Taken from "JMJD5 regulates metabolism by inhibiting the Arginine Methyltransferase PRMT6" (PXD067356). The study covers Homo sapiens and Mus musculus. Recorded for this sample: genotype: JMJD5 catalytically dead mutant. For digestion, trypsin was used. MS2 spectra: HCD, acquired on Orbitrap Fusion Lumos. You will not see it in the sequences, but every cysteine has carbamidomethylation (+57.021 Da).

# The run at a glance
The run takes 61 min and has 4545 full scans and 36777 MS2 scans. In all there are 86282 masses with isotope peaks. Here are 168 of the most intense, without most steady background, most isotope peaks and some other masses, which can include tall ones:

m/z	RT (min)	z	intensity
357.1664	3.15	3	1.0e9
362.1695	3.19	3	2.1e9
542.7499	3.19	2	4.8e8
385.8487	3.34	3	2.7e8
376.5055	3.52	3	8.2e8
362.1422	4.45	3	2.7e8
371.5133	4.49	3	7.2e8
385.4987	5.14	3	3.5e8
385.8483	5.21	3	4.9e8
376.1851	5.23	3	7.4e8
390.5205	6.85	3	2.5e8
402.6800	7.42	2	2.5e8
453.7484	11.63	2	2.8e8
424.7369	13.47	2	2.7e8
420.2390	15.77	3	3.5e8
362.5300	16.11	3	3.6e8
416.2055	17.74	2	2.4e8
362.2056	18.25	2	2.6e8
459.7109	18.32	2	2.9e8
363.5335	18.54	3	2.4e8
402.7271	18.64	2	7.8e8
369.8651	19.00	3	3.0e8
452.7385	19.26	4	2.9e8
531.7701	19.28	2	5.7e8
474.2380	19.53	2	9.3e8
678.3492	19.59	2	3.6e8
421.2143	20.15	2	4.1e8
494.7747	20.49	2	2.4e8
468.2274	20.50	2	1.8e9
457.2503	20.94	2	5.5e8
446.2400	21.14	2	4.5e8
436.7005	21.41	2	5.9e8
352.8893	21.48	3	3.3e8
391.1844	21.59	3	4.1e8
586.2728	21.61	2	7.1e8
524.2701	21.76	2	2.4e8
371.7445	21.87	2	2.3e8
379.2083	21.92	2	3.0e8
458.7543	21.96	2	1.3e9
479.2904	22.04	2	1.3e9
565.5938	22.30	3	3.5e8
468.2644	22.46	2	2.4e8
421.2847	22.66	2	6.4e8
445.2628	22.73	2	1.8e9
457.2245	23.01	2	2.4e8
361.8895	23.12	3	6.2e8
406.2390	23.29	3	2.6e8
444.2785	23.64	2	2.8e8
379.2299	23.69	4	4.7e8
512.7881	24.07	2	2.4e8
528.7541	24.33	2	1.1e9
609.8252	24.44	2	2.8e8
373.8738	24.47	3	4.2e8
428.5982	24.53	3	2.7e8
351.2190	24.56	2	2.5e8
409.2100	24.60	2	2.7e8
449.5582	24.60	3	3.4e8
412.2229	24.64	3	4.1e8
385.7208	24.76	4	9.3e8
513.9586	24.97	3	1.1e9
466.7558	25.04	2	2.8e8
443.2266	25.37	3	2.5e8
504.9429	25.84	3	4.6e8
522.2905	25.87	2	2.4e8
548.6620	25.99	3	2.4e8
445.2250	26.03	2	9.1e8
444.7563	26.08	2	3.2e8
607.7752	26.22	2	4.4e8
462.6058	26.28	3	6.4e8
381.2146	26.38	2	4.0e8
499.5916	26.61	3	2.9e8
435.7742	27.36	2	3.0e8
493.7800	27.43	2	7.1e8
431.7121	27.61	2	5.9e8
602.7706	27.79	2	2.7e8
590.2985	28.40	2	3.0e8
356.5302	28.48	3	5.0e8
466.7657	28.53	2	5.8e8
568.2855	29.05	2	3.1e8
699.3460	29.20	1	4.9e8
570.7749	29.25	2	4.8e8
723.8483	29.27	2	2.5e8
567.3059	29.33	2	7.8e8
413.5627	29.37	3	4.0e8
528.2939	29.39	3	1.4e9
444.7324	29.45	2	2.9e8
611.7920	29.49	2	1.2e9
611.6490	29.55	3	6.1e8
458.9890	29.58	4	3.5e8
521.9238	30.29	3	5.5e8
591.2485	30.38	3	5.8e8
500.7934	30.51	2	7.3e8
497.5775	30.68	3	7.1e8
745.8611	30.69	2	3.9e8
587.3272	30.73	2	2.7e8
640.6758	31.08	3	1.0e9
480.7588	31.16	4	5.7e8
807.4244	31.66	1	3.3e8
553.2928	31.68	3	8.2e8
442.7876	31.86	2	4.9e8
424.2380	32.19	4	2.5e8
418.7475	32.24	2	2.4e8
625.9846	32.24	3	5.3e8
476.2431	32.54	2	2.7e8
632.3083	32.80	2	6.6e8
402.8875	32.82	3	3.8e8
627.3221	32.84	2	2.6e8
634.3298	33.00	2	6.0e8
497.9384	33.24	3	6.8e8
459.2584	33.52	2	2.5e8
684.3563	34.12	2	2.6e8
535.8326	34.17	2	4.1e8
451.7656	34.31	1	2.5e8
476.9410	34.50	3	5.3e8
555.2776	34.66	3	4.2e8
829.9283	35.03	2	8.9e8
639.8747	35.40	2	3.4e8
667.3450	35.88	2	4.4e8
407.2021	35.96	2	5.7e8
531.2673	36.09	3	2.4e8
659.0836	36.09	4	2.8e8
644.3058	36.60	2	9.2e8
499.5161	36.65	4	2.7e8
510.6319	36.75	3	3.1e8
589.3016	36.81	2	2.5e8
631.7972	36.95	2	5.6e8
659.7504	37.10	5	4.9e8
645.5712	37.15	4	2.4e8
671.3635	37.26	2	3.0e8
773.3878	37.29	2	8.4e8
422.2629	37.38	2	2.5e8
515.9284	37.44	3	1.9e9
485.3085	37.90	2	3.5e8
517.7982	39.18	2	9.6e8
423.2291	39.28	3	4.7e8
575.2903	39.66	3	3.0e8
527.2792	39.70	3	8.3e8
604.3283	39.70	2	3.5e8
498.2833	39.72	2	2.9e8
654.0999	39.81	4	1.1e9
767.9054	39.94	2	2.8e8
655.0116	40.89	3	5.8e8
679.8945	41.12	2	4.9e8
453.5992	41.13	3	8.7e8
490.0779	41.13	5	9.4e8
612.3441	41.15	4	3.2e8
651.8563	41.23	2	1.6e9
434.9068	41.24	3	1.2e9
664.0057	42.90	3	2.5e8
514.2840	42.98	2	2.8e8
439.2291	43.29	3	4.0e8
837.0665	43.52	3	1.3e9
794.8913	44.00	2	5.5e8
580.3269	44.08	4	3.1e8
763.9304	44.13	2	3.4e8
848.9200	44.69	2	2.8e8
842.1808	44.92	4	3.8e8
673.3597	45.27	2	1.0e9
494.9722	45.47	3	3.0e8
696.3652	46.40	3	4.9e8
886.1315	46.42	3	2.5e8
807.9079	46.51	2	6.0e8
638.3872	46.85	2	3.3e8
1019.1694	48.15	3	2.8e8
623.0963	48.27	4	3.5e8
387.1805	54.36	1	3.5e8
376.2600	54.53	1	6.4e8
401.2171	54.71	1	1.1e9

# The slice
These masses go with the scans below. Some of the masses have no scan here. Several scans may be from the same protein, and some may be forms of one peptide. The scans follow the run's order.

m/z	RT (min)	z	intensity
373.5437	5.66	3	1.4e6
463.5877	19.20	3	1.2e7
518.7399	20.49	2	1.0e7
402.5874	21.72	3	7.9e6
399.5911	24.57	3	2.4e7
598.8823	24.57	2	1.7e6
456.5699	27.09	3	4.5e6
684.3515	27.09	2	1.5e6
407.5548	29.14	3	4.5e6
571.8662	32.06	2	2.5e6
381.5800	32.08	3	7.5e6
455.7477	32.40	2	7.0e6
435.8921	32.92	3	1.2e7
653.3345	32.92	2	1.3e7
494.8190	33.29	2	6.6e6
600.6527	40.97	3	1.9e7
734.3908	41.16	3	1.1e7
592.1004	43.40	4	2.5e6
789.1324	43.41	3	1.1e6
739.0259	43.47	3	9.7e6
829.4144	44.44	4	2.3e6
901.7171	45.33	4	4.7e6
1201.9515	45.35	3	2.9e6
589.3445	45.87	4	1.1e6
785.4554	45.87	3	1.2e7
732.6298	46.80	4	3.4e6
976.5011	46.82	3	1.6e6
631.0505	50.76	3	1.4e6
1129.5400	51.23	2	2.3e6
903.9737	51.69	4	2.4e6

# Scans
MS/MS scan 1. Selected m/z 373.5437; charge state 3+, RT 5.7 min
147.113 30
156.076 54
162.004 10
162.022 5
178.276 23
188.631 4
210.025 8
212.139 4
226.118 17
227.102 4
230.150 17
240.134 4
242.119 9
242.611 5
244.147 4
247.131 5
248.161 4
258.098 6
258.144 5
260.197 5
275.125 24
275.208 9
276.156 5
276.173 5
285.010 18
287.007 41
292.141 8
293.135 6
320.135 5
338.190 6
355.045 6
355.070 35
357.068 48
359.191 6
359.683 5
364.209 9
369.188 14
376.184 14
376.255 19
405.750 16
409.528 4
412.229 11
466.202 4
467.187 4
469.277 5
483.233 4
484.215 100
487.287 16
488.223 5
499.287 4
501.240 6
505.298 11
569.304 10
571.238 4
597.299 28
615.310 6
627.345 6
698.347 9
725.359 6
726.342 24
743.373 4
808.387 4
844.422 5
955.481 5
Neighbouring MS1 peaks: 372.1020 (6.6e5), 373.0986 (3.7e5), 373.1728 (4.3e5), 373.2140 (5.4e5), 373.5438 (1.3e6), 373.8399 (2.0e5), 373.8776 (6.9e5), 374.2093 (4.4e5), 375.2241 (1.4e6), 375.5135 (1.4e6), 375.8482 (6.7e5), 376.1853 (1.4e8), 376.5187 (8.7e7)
Hits:
1. QTRDLETKK, high
Peak identities: 147.11 y1, 188.63 y3(2+), 242.12 b4-18(2+), 242.61 b4-17(2+), 244.15 y4-18(2+), 275.21 y2, 359.19 internal ETK, 369.19 b3-17, 376.26 y3, 483.23 b4-18, 484.22 b4-17, 487.29 y4-18, 501.24 b4, 505.30 y4, 597.30 b5-17, 725.36 b6-18, 726.34 b6-17, 743.37 b6, 844.42 b7, 955.48 b8-17

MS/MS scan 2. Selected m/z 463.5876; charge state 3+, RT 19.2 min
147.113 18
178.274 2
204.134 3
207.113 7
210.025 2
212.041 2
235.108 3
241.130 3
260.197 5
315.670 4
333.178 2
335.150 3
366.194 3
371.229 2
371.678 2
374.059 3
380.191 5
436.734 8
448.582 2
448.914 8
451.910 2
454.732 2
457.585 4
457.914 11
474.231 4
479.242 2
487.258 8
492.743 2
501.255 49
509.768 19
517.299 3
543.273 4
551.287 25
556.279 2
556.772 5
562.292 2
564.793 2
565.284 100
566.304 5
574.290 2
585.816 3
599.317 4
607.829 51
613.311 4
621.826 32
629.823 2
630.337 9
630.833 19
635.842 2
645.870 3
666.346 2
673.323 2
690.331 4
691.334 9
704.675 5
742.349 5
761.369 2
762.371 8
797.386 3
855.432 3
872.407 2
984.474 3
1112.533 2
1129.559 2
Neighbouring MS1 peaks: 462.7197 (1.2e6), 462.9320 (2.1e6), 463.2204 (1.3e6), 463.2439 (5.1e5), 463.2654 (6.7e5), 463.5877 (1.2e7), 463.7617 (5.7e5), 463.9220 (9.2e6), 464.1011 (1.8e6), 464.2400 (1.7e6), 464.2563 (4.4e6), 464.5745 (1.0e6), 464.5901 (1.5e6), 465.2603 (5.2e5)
Hits:
1. TRSEREIEQLK, high
Peak identities: 147.11 y1, 241.13 b2-17, 260.20 y2, 315.67 b5(2+), 371.23 y3-17, 371.68 b6-17(2+), 380.19 b6(2+), 436.73 b7(2+), 457.59 precursor-18(3+), 457.91 precursor-17(3+), 474.23 b4, 492.74 b8-17(2+), 501.26 b8(2+), 517.30 y4, 556.28 b9-18(2+), 556.77 b9-17(2+), 565.28 b9(2+), 566.30 y9(2+), 613.31 b5-17, 621.83 b10(2+), 630.34 b5, 635.84 y10-17(2+), 742.35 b6-17, 855.43 b7-17, 984.47 b8-17, 1112.53 b9-17, 1129.56 b9

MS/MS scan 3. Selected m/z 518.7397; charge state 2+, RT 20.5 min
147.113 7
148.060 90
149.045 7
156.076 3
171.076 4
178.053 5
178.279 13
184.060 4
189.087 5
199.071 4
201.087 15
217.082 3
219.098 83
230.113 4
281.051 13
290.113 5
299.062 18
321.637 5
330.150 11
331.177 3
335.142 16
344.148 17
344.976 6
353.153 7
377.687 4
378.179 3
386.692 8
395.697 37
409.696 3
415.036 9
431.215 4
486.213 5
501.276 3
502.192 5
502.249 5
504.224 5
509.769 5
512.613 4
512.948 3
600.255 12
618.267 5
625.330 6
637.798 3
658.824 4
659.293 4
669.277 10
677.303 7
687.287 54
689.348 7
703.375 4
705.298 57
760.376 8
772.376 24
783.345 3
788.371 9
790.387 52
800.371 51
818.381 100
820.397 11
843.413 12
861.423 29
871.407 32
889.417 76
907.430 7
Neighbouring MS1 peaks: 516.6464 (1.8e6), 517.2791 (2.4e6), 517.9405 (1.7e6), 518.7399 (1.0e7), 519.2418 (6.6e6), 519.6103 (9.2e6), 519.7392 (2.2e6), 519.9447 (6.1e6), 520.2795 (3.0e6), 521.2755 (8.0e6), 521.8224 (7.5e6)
Hits:
1. ESMRNSLAE, high
Peak identities: 148.06 y1, 189.09 a2, 199.07 b2-18, 201.09 y2-18, 217.08 b2, 219.10 y2, 344.15 b6-18(2+), 353.15 b6(2+), 409.70 b7(2+), 486.21 b4-18, 504.22 b4, 600.26 b5-18, 618.27 b5, 677.30 a6, 687.29 b6-18, 705.30 b6, 790.39 a7, 800.37 b7-18, 818.38 b7, 820.40 y7, 861.42 a8, 871.41 b8-18, 889.42 b8, 907.43 y8

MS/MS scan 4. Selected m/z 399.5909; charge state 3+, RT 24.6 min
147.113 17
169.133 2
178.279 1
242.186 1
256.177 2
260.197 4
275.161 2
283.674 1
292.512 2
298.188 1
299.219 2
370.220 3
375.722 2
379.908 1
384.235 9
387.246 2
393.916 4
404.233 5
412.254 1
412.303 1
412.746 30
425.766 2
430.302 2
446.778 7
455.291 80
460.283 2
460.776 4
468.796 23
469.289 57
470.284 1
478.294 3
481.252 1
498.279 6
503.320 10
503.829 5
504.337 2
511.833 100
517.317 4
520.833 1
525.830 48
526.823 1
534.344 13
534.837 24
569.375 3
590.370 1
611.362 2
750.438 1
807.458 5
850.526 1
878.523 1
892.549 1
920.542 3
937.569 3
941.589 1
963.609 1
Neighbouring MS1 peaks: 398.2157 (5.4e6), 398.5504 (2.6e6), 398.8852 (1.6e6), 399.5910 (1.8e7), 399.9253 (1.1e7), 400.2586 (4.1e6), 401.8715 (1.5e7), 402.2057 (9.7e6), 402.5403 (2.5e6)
Hits:
1. RVNQLRGILK, high
Peak identities: 147.11 y1, 242.19 y2-18, 256.18 b2, 260.20 y2, 370.22 b3, 375.72 b6-17(2+), 384.24 b6(2+), 393.92 precursor-17(3+), 404.23 b7-17(2+), 412.75 b7(2+), 430.30 y4, 460.28 b8-18(2+), 460.78 b8-17(2+), 469.29 b8(2+), 470.28 a4, 481.25 b4-17, 498.28 b4, 517.32 b9-17(2+), 520.83 y9(2+), 525.83 b9(2+), 569.38 y5-17, 611.36 b5, 750.44 b6-17, 807.46 b7-17, 920.54 b8-17, 937.57 b8, 941.59 y8

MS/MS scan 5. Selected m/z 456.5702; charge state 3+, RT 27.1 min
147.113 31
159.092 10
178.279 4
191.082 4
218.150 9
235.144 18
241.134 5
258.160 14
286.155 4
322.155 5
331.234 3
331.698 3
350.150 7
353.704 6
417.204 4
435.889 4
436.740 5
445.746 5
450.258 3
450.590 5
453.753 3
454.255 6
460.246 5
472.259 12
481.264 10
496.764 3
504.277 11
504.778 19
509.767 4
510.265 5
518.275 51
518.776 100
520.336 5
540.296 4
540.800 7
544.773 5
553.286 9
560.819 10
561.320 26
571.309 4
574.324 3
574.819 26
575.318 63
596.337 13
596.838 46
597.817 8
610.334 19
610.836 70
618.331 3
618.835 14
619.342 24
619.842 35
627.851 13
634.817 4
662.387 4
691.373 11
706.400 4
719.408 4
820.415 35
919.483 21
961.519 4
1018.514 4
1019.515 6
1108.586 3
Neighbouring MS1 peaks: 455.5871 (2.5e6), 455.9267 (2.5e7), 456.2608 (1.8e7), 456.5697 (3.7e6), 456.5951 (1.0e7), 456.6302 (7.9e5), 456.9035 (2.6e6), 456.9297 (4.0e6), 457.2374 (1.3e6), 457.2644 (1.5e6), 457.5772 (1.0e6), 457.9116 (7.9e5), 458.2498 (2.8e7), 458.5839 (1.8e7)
Hits:
1. VYWVEESTARK, high
Peak identities: 147.11 y1, 159.09 Imm-W, 235.14 a2, 460.25 y8(2+), 544.77 y9-17(2+), 553.29 y9(2+), 634.82 y10(2+), 691.37 y6, 820.42 y7, 919.48 y8

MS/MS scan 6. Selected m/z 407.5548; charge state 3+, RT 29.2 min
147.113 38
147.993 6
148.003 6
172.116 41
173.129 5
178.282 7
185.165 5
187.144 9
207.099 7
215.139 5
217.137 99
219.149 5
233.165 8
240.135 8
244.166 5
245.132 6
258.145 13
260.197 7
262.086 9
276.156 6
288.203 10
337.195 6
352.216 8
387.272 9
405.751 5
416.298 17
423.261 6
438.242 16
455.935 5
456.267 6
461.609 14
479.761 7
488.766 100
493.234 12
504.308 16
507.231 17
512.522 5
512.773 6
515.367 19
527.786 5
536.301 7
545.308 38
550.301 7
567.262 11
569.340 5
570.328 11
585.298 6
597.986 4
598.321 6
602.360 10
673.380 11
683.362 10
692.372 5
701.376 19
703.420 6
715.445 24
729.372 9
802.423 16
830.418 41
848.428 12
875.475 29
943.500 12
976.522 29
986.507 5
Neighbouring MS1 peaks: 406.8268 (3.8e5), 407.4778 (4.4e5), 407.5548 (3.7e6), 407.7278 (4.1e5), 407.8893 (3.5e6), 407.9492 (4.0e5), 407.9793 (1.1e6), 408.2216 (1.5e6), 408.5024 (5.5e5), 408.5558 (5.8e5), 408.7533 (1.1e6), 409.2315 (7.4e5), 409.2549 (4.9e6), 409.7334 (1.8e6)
Hits:
1. MITCIRGLEK, high
Peak identities: 147.11 y1, 187.14 internal IT-28, 215.14 internal IT, 217.14 a2, 245.13 b2, 258.15 y2-18, 262.09 internal TC, 276.16 y2, 438.24 y7(2+), 479.76 y8-18(2+), 488.77 y8(2+), 536.30 y9-18(2+), 545.31 y9(2+), 602.36 y5, 715.45 y6, 875.48 y7, 976.52 y8

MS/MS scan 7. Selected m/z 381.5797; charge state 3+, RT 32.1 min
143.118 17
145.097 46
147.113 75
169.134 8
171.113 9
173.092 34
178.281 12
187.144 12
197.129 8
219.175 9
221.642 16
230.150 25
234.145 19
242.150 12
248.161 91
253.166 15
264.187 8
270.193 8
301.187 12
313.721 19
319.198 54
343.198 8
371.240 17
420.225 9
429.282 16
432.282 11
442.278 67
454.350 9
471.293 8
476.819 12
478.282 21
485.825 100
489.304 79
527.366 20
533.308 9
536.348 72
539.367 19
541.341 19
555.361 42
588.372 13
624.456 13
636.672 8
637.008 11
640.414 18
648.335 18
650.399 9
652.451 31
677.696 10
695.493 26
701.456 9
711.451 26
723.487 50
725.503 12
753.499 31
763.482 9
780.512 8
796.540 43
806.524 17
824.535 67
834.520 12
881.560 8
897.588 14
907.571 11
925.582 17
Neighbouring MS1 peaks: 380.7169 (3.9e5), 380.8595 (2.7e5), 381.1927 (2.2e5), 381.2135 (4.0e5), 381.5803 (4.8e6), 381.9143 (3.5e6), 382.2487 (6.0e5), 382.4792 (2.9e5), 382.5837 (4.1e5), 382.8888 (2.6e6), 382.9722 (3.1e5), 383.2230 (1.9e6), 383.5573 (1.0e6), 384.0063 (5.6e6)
Hits:
1. ATIRIVGLATK, high
Peak identities: 143.12 internal GL-28, 145.10 a2, 147.11 y1, 171.11 internal GL, 173.09 b2, 221.64 b4(2+), 230.15 y2-18, 242.15 internal GLA, 248.16 y2, 270.19 internal IR, 301.19 y3-18, 319.20 y3, 343.20 internal GLAT, 371.24 internal TIR, 429.28 y8(2+), 432.28 y4, 442.28 b4, 471.29 y5-18, 476.82 y9-18(2+), 485.83 y9(2+), 489.30 y5, 527.37 a5, 536.35 y10(2+), 555.36 b5, 588.37 y6, 701.46 y7, 711.45 b7, 796.54 a8, 806.52 b8-18, 824.54 b8

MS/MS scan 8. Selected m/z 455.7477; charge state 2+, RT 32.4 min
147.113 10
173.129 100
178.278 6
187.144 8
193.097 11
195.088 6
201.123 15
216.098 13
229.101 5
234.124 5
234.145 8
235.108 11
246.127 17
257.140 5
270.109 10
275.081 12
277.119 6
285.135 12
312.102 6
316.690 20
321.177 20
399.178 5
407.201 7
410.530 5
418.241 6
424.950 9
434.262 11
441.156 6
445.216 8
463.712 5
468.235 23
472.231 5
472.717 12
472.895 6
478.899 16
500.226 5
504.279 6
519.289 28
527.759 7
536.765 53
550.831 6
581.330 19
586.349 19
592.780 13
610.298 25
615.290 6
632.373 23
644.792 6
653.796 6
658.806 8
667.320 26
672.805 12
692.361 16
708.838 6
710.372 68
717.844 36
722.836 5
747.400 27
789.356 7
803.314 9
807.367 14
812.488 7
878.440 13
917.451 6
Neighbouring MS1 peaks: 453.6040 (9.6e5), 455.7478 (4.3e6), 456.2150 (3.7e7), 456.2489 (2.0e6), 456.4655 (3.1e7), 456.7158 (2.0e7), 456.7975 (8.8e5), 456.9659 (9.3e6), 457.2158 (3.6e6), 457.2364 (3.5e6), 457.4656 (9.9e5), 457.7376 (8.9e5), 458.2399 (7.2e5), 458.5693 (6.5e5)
Hits:
1. SIEFLSSK, high
Peak identities: 147.11 y1, 173.13 a2, 201.12 b2, 234.15 y2, 321.18 y3, 434.26 y4, 581.33 y5, 692.36 y6-18, 710.37 y6
Likely co-fragmented peptide: NCLTNFHGMDLTRDK, charge 4, m/z 456.22; its peaks: 275.08 b2, 418.24 y3, 519.29 y4, 632.37 y5, 747.40 y6, 878.44 y7

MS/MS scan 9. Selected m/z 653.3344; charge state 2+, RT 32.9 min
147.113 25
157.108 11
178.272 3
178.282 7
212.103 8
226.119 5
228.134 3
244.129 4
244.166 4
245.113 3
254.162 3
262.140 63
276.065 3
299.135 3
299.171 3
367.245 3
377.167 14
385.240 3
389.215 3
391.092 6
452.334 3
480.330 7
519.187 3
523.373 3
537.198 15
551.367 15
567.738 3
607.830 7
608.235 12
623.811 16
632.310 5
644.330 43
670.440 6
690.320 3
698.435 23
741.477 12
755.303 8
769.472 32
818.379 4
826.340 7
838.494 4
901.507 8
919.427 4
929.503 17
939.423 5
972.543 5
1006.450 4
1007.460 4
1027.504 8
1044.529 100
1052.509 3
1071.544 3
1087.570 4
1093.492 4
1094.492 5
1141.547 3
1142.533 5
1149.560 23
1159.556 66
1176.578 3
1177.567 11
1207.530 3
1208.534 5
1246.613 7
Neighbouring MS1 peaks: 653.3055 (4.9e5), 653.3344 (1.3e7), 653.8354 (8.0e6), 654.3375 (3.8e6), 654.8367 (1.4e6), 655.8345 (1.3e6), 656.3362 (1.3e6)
Hits:
1. RPLLAFACDDK, high
Peak identities: 147.11 y1, 244.13 y2-18, 245.11 y2-17, 254.16 b2, 262.14 y2, 276.07 internal CD, 367.25 b3, 377.17 y3, 385.24 b7(2+), 391.09 internal CDD, 452.33 a4, 480.33 b4, 519.19 y4-18, 523.37 a5, 537.20 y4, 551.37 b5, 608.24 y5, 644.33 precursor-18(2+), 670.44 a6, 698.44 b6, 741.48 a7, 755.30 y6, 769.47 b7, 826.34 y7, 901.51 a8, 929.50 b8, 939.42 y8, 1027.50 b9-17, 1044.53 b9, 1052.51 y9, 1141.55 b10-18, 1142.53 b10-17, 1149.56 y10, 1159.56 b10

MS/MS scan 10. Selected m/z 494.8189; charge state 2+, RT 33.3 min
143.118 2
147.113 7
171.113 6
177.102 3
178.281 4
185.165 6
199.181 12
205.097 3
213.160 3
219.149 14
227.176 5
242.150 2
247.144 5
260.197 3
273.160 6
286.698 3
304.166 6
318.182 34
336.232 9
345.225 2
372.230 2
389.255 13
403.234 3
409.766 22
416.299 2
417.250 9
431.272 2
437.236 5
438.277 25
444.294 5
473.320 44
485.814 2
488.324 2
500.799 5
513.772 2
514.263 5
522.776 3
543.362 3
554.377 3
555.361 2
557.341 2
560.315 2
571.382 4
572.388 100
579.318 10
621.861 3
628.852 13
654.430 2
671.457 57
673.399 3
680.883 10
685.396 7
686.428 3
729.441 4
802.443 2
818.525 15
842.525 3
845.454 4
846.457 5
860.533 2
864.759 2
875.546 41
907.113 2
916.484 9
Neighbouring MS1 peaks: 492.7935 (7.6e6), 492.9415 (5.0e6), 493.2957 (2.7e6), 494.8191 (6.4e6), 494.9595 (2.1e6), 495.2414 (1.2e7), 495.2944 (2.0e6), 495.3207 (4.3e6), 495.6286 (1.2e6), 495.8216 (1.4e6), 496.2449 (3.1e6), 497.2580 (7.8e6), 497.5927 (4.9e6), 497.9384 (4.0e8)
Hits:
1. LGFVVGRLK, high
Peak identities: 143.12 a2, 147.11 y1, 171.11 b2, 177.10 internal GF-28, 205.10 internal GF, 219.15 internal FV-28, 247.14 internal FV, 260.20 y2, 286.70 y5(2+), 304.17 internal GFV, 318.18 b3, 336.23 y6(2+), 389.26 a4, 403.23 internal GFVV, 409.77 y7(2+), 416.30 y3, 417.25 b4, 438.28 y8(2+), 473.32 y4, 485.81 precursor-18(2+), 555.36 y5-17, 572.39 y5, 654.43 y6-17, 671.46 y6, 729.44 b7, 818.53 y7, 842.53 b8, 875.55 y8

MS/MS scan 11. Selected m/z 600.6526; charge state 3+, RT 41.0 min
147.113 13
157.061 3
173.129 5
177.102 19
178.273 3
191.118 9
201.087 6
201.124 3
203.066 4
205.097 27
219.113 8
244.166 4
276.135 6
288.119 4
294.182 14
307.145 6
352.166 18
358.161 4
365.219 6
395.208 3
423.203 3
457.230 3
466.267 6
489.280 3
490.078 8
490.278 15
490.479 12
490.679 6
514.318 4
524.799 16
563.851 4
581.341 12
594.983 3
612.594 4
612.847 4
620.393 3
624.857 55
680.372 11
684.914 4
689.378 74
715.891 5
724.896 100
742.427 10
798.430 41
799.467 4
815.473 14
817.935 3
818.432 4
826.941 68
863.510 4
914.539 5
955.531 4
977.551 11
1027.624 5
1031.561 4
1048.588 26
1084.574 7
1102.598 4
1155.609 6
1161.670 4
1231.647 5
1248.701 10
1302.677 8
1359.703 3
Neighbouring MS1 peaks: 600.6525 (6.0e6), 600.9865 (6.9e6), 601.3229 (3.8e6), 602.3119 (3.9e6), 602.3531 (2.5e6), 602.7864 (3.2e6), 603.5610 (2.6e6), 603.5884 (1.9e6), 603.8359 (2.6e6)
Hits:
1. FGFAESIANQRITAFK, high
Peak identities: 147.11 y1, 173.13 internal SI-28, 177.10 a2, 191.12 internal FA-28, 201.09 internal AE, 201.12 internal SI, 205.10 b2, 219.11 internal FA, 276.14 internal GFA, 288.12 internal AES, 294.18 y2, 352.17 b3, 365.22 y3, 395.21 a4, 423.20 b4, 466.27 y4, 489.28 y8(2+), 524.80 y9(2+), 581.34 y10(2+), 594.98 precursor-17(3+), 624.86 y11(2+), 680.37 y12-18(2+), 689.38 y12(2+), 715.89 y13-18(2+), 724.90 y13(2+), 798.43 y14(2+), 817.94 y15-18(2+), 818.43 y15-18(2+) isotope, 826.94 y15(2+), 863.51 y7, 977.55 y8, 1031.56 y9-17, 1048.59 y9, 1161.67 y10, 1248.70 y11

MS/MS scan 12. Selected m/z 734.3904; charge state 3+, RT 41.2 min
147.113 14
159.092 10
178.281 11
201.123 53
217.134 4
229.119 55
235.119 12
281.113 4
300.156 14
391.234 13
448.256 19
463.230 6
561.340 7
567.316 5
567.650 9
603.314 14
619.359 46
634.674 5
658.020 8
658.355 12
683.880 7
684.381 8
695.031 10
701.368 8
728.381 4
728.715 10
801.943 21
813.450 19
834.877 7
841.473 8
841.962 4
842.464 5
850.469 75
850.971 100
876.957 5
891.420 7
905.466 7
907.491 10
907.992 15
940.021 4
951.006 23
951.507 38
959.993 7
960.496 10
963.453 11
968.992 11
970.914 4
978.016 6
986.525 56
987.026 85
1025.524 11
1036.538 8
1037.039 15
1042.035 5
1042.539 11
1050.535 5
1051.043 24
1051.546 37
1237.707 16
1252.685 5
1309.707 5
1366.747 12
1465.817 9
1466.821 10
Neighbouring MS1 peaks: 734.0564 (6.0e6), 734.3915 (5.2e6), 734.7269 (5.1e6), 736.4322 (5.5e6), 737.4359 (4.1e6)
Hits:
1. VEASNPHVEPRFLYLGPFK via the M+1 peak, high
Peak identities: 147.11 y1, 201.12 a2, 229.12 b2, 235.12 internal PH, 300.16 b3, 391.23 y3, 448.26 y4, 463.23 internal PHVE, 561.34 y5, 619.36 y10(2+), 658.02 y17(3+), 658.36 y17(3+) isotope, 683.88 y11(2+), 684.38 y11(2+) isotope, 728.38 precursor-17(3+), 728.72 precursor-17(3+) isotope, 801.94 y13(2+), 841.96 y14-17(2+), 842.46 y14-17(2+) isotope, 850.47 y14(2+), 850.97 y14(2+) isotope, 876.96 b15(2+), 905.47 b16(2+), 907.49 y15(2+), 907.99 y15(2+) isotope, 951.01 y16(2+), 951.51 y16(2+) isotope, 963.45 b9, 978.02 y17-17(2+), 986.53 y17(2+), 987.03 y17(2+) isotope, 1042.04 y18-18(2+), 1042.54 y18-17(2+), 1051.04 y18(2+), 1051.55 y18(2+) isotope, 1237.71 y10, 1366.75 y11, 1465.82 y12, 1466.82 y12 isotope

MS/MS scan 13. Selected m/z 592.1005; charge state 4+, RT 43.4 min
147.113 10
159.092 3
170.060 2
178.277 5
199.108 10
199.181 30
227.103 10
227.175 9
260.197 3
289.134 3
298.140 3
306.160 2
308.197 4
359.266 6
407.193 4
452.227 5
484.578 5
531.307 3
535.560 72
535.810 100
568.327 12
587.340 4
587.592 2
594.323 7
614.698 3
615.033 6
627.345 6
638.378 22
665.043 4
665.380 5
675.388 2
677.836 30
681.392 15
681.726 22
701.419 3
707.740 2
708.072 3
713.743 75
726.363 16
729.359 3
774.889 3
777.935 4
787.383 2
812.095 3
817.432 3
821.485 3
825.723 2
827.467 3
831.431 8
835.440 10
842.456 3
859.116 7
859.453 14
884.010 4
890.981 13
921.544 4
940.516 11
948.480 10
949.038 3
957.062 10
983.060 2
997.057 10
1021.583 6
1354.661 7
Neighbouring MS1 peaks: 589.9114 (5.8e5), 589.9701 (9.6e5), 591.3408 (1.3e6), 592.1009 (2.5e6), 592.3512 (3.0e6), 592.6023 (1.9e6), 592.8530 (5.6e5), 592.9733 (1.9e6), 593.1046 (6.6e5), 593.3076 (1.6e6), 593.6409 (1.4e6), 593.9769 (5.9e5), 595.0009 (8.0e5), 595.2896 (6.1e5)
Hits:
1. LIPEASISTSRSLPVRALDVLK, fairly high
Peak identities: 147.11 y1, 199.18 a2, 227.18 b2, 260.20 y2, 298.14 internal PEA, 359.27 y3, 535.56 y20(4+), 535.81 y20(4+) isotope, 587.59 precursor-18(4+), 614.70 y17(3+), 615.03 y17(3+) isotope, 638.38 y18(3+), 681.39 y19(3+), 681.73 y19(3+) isotope, 713.74 y20(3+), 821.49 y15(2+), 921.54 y17(2+), 957.06 y18(2+), 1021.58 y19(2+)

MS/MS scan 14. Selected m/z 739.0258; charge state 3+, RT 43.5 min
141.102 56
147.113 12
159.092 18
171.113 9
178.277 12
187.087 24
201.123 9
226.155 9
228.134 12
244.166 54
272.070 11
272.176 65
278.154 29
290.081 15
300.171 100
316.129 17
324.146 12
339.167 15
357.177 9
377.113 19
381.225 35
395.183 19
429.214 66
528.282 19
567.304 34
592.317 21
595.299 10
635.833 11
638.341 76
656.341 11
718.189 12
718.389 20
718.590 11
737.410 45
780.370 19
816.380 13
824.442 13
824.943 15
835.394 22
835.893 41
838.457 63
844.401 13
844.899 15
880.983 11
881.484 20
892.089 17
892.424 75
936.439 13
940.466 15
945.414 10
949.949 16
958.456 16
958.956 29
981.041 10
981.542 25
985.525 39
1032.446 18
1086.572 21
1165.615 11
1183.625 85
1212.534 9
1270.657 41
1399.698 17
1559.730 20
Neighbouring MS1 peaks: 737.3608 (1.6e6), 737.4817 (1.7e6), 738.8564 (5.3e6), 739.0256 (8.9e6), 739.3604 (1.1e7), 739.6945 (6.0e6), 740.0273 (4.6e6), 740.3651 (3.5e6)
Hits:
1. LWEVQCESPTFTVAWHPK, high
Peak identities: 147.11 y1, 159.09 Imm-W, 171.11 internal VA, 201.12 internal TV, 226.16 y2-18, 228.13 internal VQ, 244.17 y2, 272.07 internal CE-18, 272.18 a2, 290.08 internal CE, 300.17 b2, 316.13 internal WE, 324.15 internal WH, 339.17 internal EVQ-18, 357.18 internal EVQ, 377.11 internal CES, 381.23 y3, 395.18 internal AWH, 429.21 b3, 528.28 b4, 567.30 y4, 592.32 y10(2+), 635.83 y11(2+), 638.34 y5, 656.34 b5, 737.41 y6, 780.37 y13(2+), 835.39 y14-18(2+), 835.89 y14-17(2+), 838.46 y7, 844.40 y14(2+), 844.90 y14(2+) isotope, 945.41 b7, 949.95 y16-17(2+), 958.46 y16(2+), 958.96 y16(2+) isotope, 985.53 y8, 1032.45 b8, 1086.57 y9, 1165.62 y10-18, 1183.63 y10, 1212.53 b10-18, 1270.66 y11, 1399.70 y12, 1559.73 y13

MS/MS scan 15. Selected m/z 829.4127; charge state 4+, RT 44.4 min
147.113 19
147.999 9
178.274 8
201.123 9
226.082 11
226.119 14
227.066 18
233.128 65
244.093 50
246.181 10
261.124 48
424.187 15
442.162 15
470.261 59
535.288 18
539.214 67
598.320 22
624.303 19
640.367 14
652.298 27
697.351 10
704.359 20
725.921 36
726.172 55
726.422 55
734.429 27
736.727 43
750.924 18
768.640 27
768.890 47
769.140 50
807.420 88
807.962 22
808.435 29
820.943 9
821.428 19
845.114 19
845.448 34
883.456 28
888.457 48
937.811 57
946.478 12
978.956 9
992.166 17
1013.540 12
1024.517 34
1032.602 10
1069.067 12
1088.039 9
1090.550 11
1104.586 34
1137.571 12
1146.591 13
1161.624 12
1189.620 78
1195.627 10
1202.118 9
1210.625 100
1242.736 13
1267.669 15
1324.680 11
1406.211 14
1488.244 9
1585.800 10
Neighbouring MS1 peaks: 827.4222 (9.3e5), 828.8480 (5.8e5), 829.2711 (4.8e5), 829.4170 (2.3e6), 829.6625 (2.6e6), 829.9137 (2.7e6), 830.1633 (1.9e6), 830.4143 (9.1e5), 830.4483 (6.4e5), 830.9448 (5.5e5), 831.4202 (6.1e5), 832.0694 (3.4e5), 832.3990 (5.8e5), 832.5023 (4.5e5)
Hits:
1. DQPYYDIPDAPYRITVPDTYEARESIVK, fairly high
Peak identities: 147.11 y1, 226.08 b2-18, 227.07 b2-17, 244.09 b2, 246.18 y2, 424.19 internal PYY, 442.16 internal YYD, 539.21 internal PYYD, 598.32 y10(2+), 652.30 internal PYYDI, 704.36 y12(2+), 736.73 y19(3+), 768.64 y26(4+), 768.89 y26(4+) isotope, 769.14 y26(4+) 2nd isotope, 807.42 y21(3+), 845.11 y22(3+), 845.45 y22(3+) isotope, 883.46 y23(3+), 937.81 y24(3+), 992.17 y25(3+), 1024.52 y26(3+), 1069.07 y18(2+), 1104.59 y19(2+), 1195.63 y10, 1202.12 y21-17(2+), 1210.63 y21(2+), 1324.68 y23(2+), 1406.21 y24(2+)

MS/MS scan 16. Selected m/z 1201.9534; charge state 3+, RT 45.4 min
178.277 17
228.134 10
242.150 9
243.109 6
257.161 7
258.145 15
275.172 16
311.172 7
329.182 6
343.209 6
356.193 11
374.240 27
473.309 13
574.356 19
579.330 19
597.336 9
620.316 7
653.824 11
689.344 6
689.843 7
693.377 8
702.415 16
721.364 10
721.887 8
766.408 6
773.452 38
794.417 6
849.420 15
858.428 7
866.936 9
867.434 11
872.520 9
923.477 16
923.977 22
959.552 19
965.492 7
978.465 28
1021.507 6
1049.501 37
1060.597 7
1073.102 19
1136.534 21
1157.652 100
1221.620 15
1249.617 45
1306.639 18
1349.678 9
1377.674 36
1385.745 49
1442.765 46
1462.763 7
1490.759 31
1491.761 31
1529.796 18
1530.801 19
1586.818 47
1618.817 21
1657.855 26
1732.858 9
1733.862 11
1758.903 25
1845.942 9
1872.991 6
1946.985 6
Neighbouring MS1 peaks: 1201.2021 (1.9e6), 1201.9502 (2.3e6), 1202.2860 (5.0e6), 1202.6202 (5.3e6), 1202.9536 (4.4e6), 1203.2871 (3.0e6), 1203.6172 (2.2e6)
Hits:
1. SVRNYTQEASLGALQNLTAGSGPMPTSVAQTVVQK, high
Peak identities: 228.13 internal NL, 242.15 internal LQ, 243.11 internal QN, 257.16 y2-18, 258.15 y2-17, 275.17 y2, 311.17 internal NLT-18, 329.18 internal NLT, 343.21 b3, 356.19 internal LQN, 374.24 y3, 473.31 y4, 574.36 y5, 579.33 y11(2+), 620.32 b5, 653.82 b12(2+), 689.34 b13(2+), 689.84 b13(2+) isotope, 693.38 y13(2+), 702.42 y6, 721.36 b6, 721.89 y14(2+), 773.45 y7, 849.42 b7, 858.43 b16-17(2+), 866.94 b16(2+), 867.43 b16(2+) isotope, 872.52 y8, 923.48 b17(2+), 923.98 b17(2+) isotope, 959.55 y9, 965.49 b18-17(2+), 978.47 b8, 1021.51 a9, 1049.50 b9, 1060.60 y10, 1136.53 b10, 1157.65 y11, 1221.62 a11, 1249.62 b11, 1306.64 b12, 1349.68 a13, 1377.67 b13, 1385.75 y13, 1442.77 y14, 1462.76 a14, 1490.76 b14, 1491.76 b14 isotope, 1529.80 y15, 1530.80 y15 isotope, 1586.82 y16, 1618.82 b15, 1657.86 y17, 1732.86 b16, 1733.86 b16 isotope, 1758.90 y18, 1845.94 b17, 1946.99 b18

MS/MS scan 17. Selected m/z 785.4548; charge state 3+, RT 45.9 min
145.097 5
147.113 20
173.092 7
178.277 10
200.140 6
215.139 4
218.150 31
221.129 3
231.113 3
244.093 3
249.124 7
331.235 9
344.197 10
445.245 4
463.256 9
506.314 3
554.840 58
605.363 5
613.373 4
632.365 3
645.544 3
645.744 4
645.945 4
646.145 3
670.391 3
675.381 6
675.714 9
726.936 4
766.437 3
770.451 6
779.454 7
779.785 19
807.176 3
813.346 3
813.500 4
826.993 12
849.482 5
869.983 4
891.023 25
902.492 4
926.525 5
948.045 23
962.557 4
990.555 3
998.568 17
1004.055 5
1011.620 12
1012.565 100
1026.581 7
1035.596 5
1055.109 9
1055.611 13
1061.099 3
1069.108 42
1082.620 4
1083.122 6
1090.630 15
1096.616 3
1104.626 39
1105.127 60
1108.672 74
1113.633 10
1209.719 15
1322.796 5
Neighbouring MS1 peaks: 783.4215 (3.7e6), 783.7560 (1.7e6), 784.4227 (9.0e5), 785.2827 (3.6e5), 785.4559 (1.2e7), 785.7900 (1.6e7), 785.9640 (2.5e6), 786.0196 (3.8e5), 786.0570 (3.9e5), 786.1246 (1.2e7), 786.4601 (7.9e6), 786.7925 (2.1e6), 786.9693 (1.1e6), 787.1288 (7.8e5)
Hits:
1. TAISLLRNLSRNLSLQNEIAK, high
Peak identities: 145.10 a2, 147.11 y1, 173.09 b2, 200.14 y2-18, 218.15 y2, 244.09 internal NE, 331.24 y3, 613.37 b11(2+), 670.39 b12(2+), 726.94 b13(2+), 770.45 b14(2+), 779.45 precursor-18(3+), 779.79 precursor-17(3+), 826.99 b15(2+), 869.98 y15-17(2+), 891.02 b16(2+), 902.49 y8, 926.53 y16-17(2+), 948.05 b17(2+), 1004.06 b18-17(2+), 1012.57 b18(2+), 1026.58 y18-17(2+), 1069.11 b19(2+), 1083.12 y19-17(2+), 1104.63 b20(2+), 1105.13 b20(2+) isotope
Likely co-fragmented peptide: FTITPPTAQVVGVLK, charge 2, m/z 785.96; its peaks: 249.12 b2, 463.26 b4, 1011.62 y10, 1108.67 y11, 1209.72 y12, 1322.80 y13

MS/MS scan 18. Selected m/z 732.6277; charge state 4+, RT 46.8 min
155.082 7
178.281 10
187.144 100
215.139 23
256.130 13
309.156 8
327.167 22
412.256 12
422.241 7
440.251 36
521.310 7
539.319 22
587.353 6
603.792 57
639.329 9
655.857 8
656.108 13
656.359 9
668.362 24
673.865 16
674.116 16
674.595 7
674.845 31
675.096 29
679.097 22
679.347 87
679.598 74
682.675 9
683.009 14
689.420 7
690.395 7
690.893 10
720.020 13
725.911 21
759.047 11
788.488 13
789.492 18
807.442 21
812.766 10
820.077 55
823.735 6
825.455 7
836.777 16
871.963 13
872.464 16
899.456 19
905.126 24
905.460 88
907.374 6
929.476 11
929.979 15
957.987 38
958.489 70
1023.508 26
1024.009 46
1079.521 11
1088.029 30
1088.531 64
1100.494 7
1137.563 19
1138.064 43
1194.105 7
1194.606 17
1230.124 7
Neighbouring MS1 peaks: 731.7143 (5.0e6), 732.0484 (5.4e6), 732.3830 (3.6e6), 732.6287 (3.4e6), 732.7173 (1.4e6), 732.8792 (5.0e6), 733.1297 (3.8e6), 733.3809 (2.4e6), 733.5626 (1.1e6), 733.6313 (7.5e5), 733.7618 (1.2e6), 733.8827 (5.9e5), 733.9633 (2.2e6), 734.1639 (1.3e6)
Hits:
1. TIPGTALVEMGDEYAVERAVTHLNNVK, high
Peak identities: 187.14 a2, 215.14 b2, 256.13 internal PGT, 327.17 internal PGTA, 440.25 internal PGTAL, 539.32 internal PGTALV, 587.35 y5, 679.10 y25(4+), 682.68 y18(3+), 683.01 y18(3+) isotope, 690.40 y12(2+), 690.89 y12(2+) isotope, 725.91 y13(2+), 807.44 y14(2+), 820.08 y22(3+), 825.46 y7, 871.96 y15(2+), 872.46 y15(2+) isotope, 905.13 y25(3+), 929.48 y16(2+), 929.98 y16(2+) isotope, 957.99 y17(2+), 958.49 y17(2+) isotope, 1023.51 y18(2+), 1024.01 y18(2+) isotope, 1079.52 y19-17(2+), 1088.03 y19(2+), 1088.53 y19(2+) isotope, 1137.56 y20(2+), 1138.06 y20(2+) isotope, 1194.11 y21(2+), 1194.61 y21(2+) isotope

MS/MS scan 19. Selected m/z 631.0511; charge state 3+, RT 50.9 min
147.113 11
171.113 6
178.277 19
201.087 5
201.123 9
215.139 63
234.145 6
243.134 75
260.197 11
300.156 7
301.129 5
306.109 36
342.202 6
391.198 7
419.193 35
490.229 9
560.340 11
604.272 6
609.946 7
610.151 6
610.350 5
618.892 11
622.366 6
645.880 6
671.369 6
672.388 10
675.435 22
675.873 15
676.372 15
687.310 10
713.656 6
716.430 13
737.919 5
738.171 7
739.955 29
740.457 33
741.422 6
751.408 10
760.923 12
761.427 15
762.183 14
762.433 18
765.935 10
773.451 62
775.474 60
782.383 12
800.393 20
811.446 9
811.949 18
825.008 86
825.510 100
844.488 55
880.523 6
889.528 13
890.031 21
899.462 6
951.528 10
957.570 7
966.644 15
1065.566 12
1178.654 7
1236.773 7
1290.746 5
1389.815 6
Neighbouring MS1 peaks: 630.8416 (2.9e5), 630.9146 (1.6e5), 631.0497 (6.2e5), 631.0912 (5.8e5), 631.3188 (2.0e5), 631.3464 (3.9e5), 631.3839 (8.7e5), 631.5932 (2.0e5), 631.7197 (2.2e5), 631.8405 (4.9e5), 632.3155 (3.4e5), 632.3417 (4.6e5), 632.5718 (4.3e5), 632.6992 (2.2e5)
Hits:
1. LEVAELNGVPRLLQVLK, high
Peak identities: 147.11 y1, 215.14 a2, 243.13 b2, 260.20 y2, 300.16 internal EVA, 342.20 b3, 618.89 y11(2+), 675.44 y12(2+), 739.96 y13(2+), 740.46 y13(2+) isotope, 775.47 y14(2+), 825.01 y15(2+), 825.51 y15(2+) isotope, 880.52 y16-18(2+), 889.53 y16(2+), 890.03 y16(2+) isotope, 966.64 y8, 1178.65 b11, 1236.77 y11
Likely co-fragmented peptide: YHLADSLVTGITALNSIEGVYRK, charge 4, m/z 630.84; its peaks: 301.13 b2, 622.37 y5, 687.31 b6, 751.41 y6, 800.39 b7, 899.46 b8, 951.53 y8, 1065.57 y9

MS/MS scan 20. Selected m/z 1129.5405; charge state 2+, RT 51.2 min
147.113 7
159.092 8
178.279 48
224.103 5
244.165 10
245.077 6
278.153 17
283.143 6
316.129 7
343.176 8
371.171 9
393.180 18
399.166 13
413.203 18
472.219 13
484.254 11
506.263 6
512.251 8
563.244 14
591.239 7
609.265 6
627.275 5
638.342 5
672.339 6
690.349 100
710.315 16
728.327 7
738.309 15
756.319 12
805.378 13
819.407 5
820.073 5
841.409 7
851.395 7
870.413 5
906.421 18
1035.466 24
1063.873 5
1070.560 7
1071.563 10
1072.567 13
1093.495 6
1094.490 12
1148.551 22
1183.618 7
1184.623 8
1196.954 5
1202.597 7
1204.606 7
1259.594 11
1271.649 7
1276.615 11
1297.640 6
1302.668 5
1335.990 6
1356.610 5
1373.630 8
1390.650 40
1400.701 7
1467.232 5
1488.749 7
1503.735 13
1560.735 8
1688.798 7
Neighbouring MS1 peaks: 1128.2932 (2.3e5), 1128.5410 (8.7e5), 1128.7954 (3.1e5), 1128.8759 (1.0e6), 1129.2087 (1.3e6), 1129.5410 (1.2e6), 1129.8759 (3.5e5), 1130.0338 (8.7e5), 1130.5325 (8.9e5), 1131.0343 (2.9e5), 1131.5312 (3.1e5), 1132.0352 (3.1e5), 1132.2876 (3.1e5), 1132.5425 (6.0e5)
Hits:
1. [Carbamyl]-LWEVQCESPTFTVAWHPK, very low
Peak identities: 147.11 y1, 159.09 Imm-W, 244.17 y2, 343.18 b2, 472.22 b3, 638.34 y5, 1183.62 y10, 1184.62 y10 isotope

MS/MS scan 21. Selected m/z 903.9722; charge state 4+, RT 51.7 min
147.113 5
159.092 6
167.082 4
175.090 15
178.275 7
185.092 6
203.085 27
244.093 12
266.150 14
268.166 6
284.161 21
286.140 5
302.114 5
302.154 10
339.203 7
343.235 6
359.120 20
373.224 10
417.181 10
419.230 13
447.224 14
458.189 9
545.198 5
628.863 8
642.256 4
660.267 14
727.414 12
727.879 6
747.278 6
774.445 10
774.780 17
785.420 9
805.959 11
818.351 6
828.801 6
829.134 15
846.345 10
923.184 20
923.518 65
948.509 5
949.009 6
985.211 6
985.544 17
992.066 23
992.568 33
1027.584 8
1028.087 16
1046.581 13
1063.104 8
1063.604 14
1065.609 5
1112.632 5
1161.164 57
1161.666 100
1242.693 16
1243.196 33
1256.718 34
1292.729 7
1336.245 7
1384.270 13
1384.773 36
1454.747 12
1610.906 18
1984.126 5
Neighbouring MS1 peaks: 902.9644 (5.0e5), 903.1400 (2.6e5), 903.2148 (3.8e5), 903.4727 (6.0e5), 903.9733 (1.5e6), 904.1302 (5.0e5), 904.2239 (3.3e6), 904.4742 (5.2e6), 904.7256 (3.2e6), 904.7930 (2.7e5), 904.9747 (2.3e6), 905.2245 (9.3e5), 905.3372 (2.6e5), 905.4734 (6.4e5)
Hits:
1. MAVDQDWPSVYPVAAPFKPSAVPLPVRMGYPVK, high
Peak identities: 147.11 y1, 159.09 Imm-W, 167.08 internal PS-18, 175.09 a2, 185.09 internal PS, 203.09 b2, 244.09 internal DQ, 268.17 internal PVA, 284.16 y7(3+), 286.14 internal AVD, 302.11 internal DW, 302.15 b3, 339.20 internal PVAA, 343.24 y3, 359.12 internal DQD, 373.22 internal PFK, 417.18 b4, 447.22 internal PSVY, 458.19 internal VDQD, 545.20 internal DQDW, 628.86 y11(2+), 642.26 b6-18, 660.27 b6, 774.45 y22(3+), 774.78 y22(3+) isotope, 805.96 y15(2+), 818.35 a7, 828.80 y23(3+), 829.13 y23(3+) isotope, 846.35 b7, 923.18 y26(3+), 985.21 y27(3+), 985.54 y27(3+) isotope, 992.07 y18(2+), 992.57 y18(2+) isotope, 1027.58 y19(2+), 1028.09 y19(2+) isotope, 1046.58 y9, 1063.10 y20(2+), 1063.60 y20(2+) isotope, 1112.63 y21(2+), 1161.16 y22(2+), 1161.67 y22(2+) isotope, 1242.69 y23(2+), 1243.20 y23(2+) isotope, 1256.72 y11, 1384.27 y26(2+), 1384.77 y26(2+) isotope, 1610.91 y15

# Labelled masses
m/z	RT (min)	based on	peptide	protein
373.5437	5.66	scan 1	QTRDLETKK	PKP2
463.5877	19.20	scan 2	TRSEREIEQLK	TRIOBP
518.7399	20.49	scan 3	ESMRNSLAE	TRIOBP
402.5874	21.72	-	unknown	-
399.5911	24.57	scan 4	RVNQLRGILK	PKP2
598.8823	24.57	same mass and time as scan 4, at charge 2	RVNQLRGILK	PKP2
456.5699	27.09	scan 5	VYWVEESTARK	PI4KA
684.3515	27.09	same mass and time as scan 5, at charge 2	VYWVEESTARK	PI4KA
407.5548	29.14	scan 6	MITCIRGLEK	MTO1
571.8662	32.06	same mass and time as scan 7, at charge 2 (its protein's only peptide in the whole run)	ATIRIVGLATK	CEP78 (rests on one peptide)
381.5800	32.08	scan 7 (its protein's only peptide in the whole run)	ATIRIVGLATK	CEP78 (rests on one peptide)
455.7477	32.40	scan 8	SIEFLSSK	MTO1
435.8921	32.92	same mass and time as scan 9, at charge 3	RPLLAFACDDK	THOC3
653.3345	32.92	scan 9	RPLLAFACDDK	THOC3
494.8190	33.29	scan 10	LGFVVGRLK	MTO1
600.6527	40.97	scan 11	FGFAESIANQRITAFK	EXOSC9
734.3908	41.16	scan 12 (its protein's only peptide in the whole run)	VEASNPHVEPRFLYLGPFK via the M+1 peak	Cdh6 (rests on one peptide)
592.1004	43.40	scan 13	LIPEASISTSRSLPVRALDVLK	MTO1
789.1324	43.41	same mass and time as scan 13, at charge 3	LIPEASISTSRSLPVRALDVLK	MTO1
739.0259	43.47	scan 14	LWEVQCESPTFTVAWHPK	THOC3
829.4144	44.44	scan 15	DQPYYDIPDAPYRITVPDTYEARESIVK	PI4KA
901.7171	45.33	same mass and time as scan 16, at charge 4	SVRNYTQEASLGALQNLTAGSGPMPTSVAQTVVQK	PKP2
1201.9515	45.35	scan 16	SVRNYTQEASLGALQNLTAGSGPMPTSVAQTVVQK	PKP2
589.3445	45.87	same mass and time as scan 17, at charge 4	TAISLLRNLSRNLSLQNEIAK	PKP2
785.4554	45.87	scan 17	TAISLLRNLSRNLSLQNEIAK	PKP2
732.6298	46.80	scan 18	TIPGTALVEMGDEYAVERAVTHLNNVK	HNRNPLL
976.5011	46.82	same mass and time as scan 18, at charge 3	TIPGTALVEMGDEYAVERAVTHLNNVK	HNRNPLL
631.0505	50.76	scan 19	LEVAELNGVPRLLQVLK	PKP2
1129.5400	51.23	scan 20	[Carbamyl]-LWEVQCESPTFTVAWHPK (only a guess)	THOC3, if the peptide is right
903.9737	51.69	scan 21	MAVDQDWPSVYPVAAPFKPSAVPLPVRMGYPVK	MRPS35

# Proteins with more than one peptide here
- Scans 1, 4, 16, 17 and 19: 5 peptides of Plakophilin-2 (PKP2, Q99959). These scans cover residues 390-399, 431-456, 693-727 and 748-768 of its 881 residues.
- Scans 2 and 3: 2 peptides of TRIO and F-actin-binding protein (TRIOBP, Q9H2D6). These scans cover residues 2333-2343 and 2357-2365 of its 2365 residues.
- Scans 5 and 15: 2 peptides of Phosphatidylinositol 4-kinase alpha (PI4KA, P42356). These scans cover residues 110-120 and 1028-1055 of its 2102 residues.
- Scans 6, 8, 10 and 13: 4 peptides of 5-taurinomethyluridine-[tRNA] synthase subunit MTO1, mitochondrial (MTO1, Q9Y2Z2). These scans cover residues 228-236, 361-370, 545-552 and 556-577 of its 717 residues.
- Scans 9 and 14: 2 peptides of THO complex subunit 3 (THOC3, Q96J01). These scans cover residues 301-329 of its 351 residues. Scan 20 may belong here too.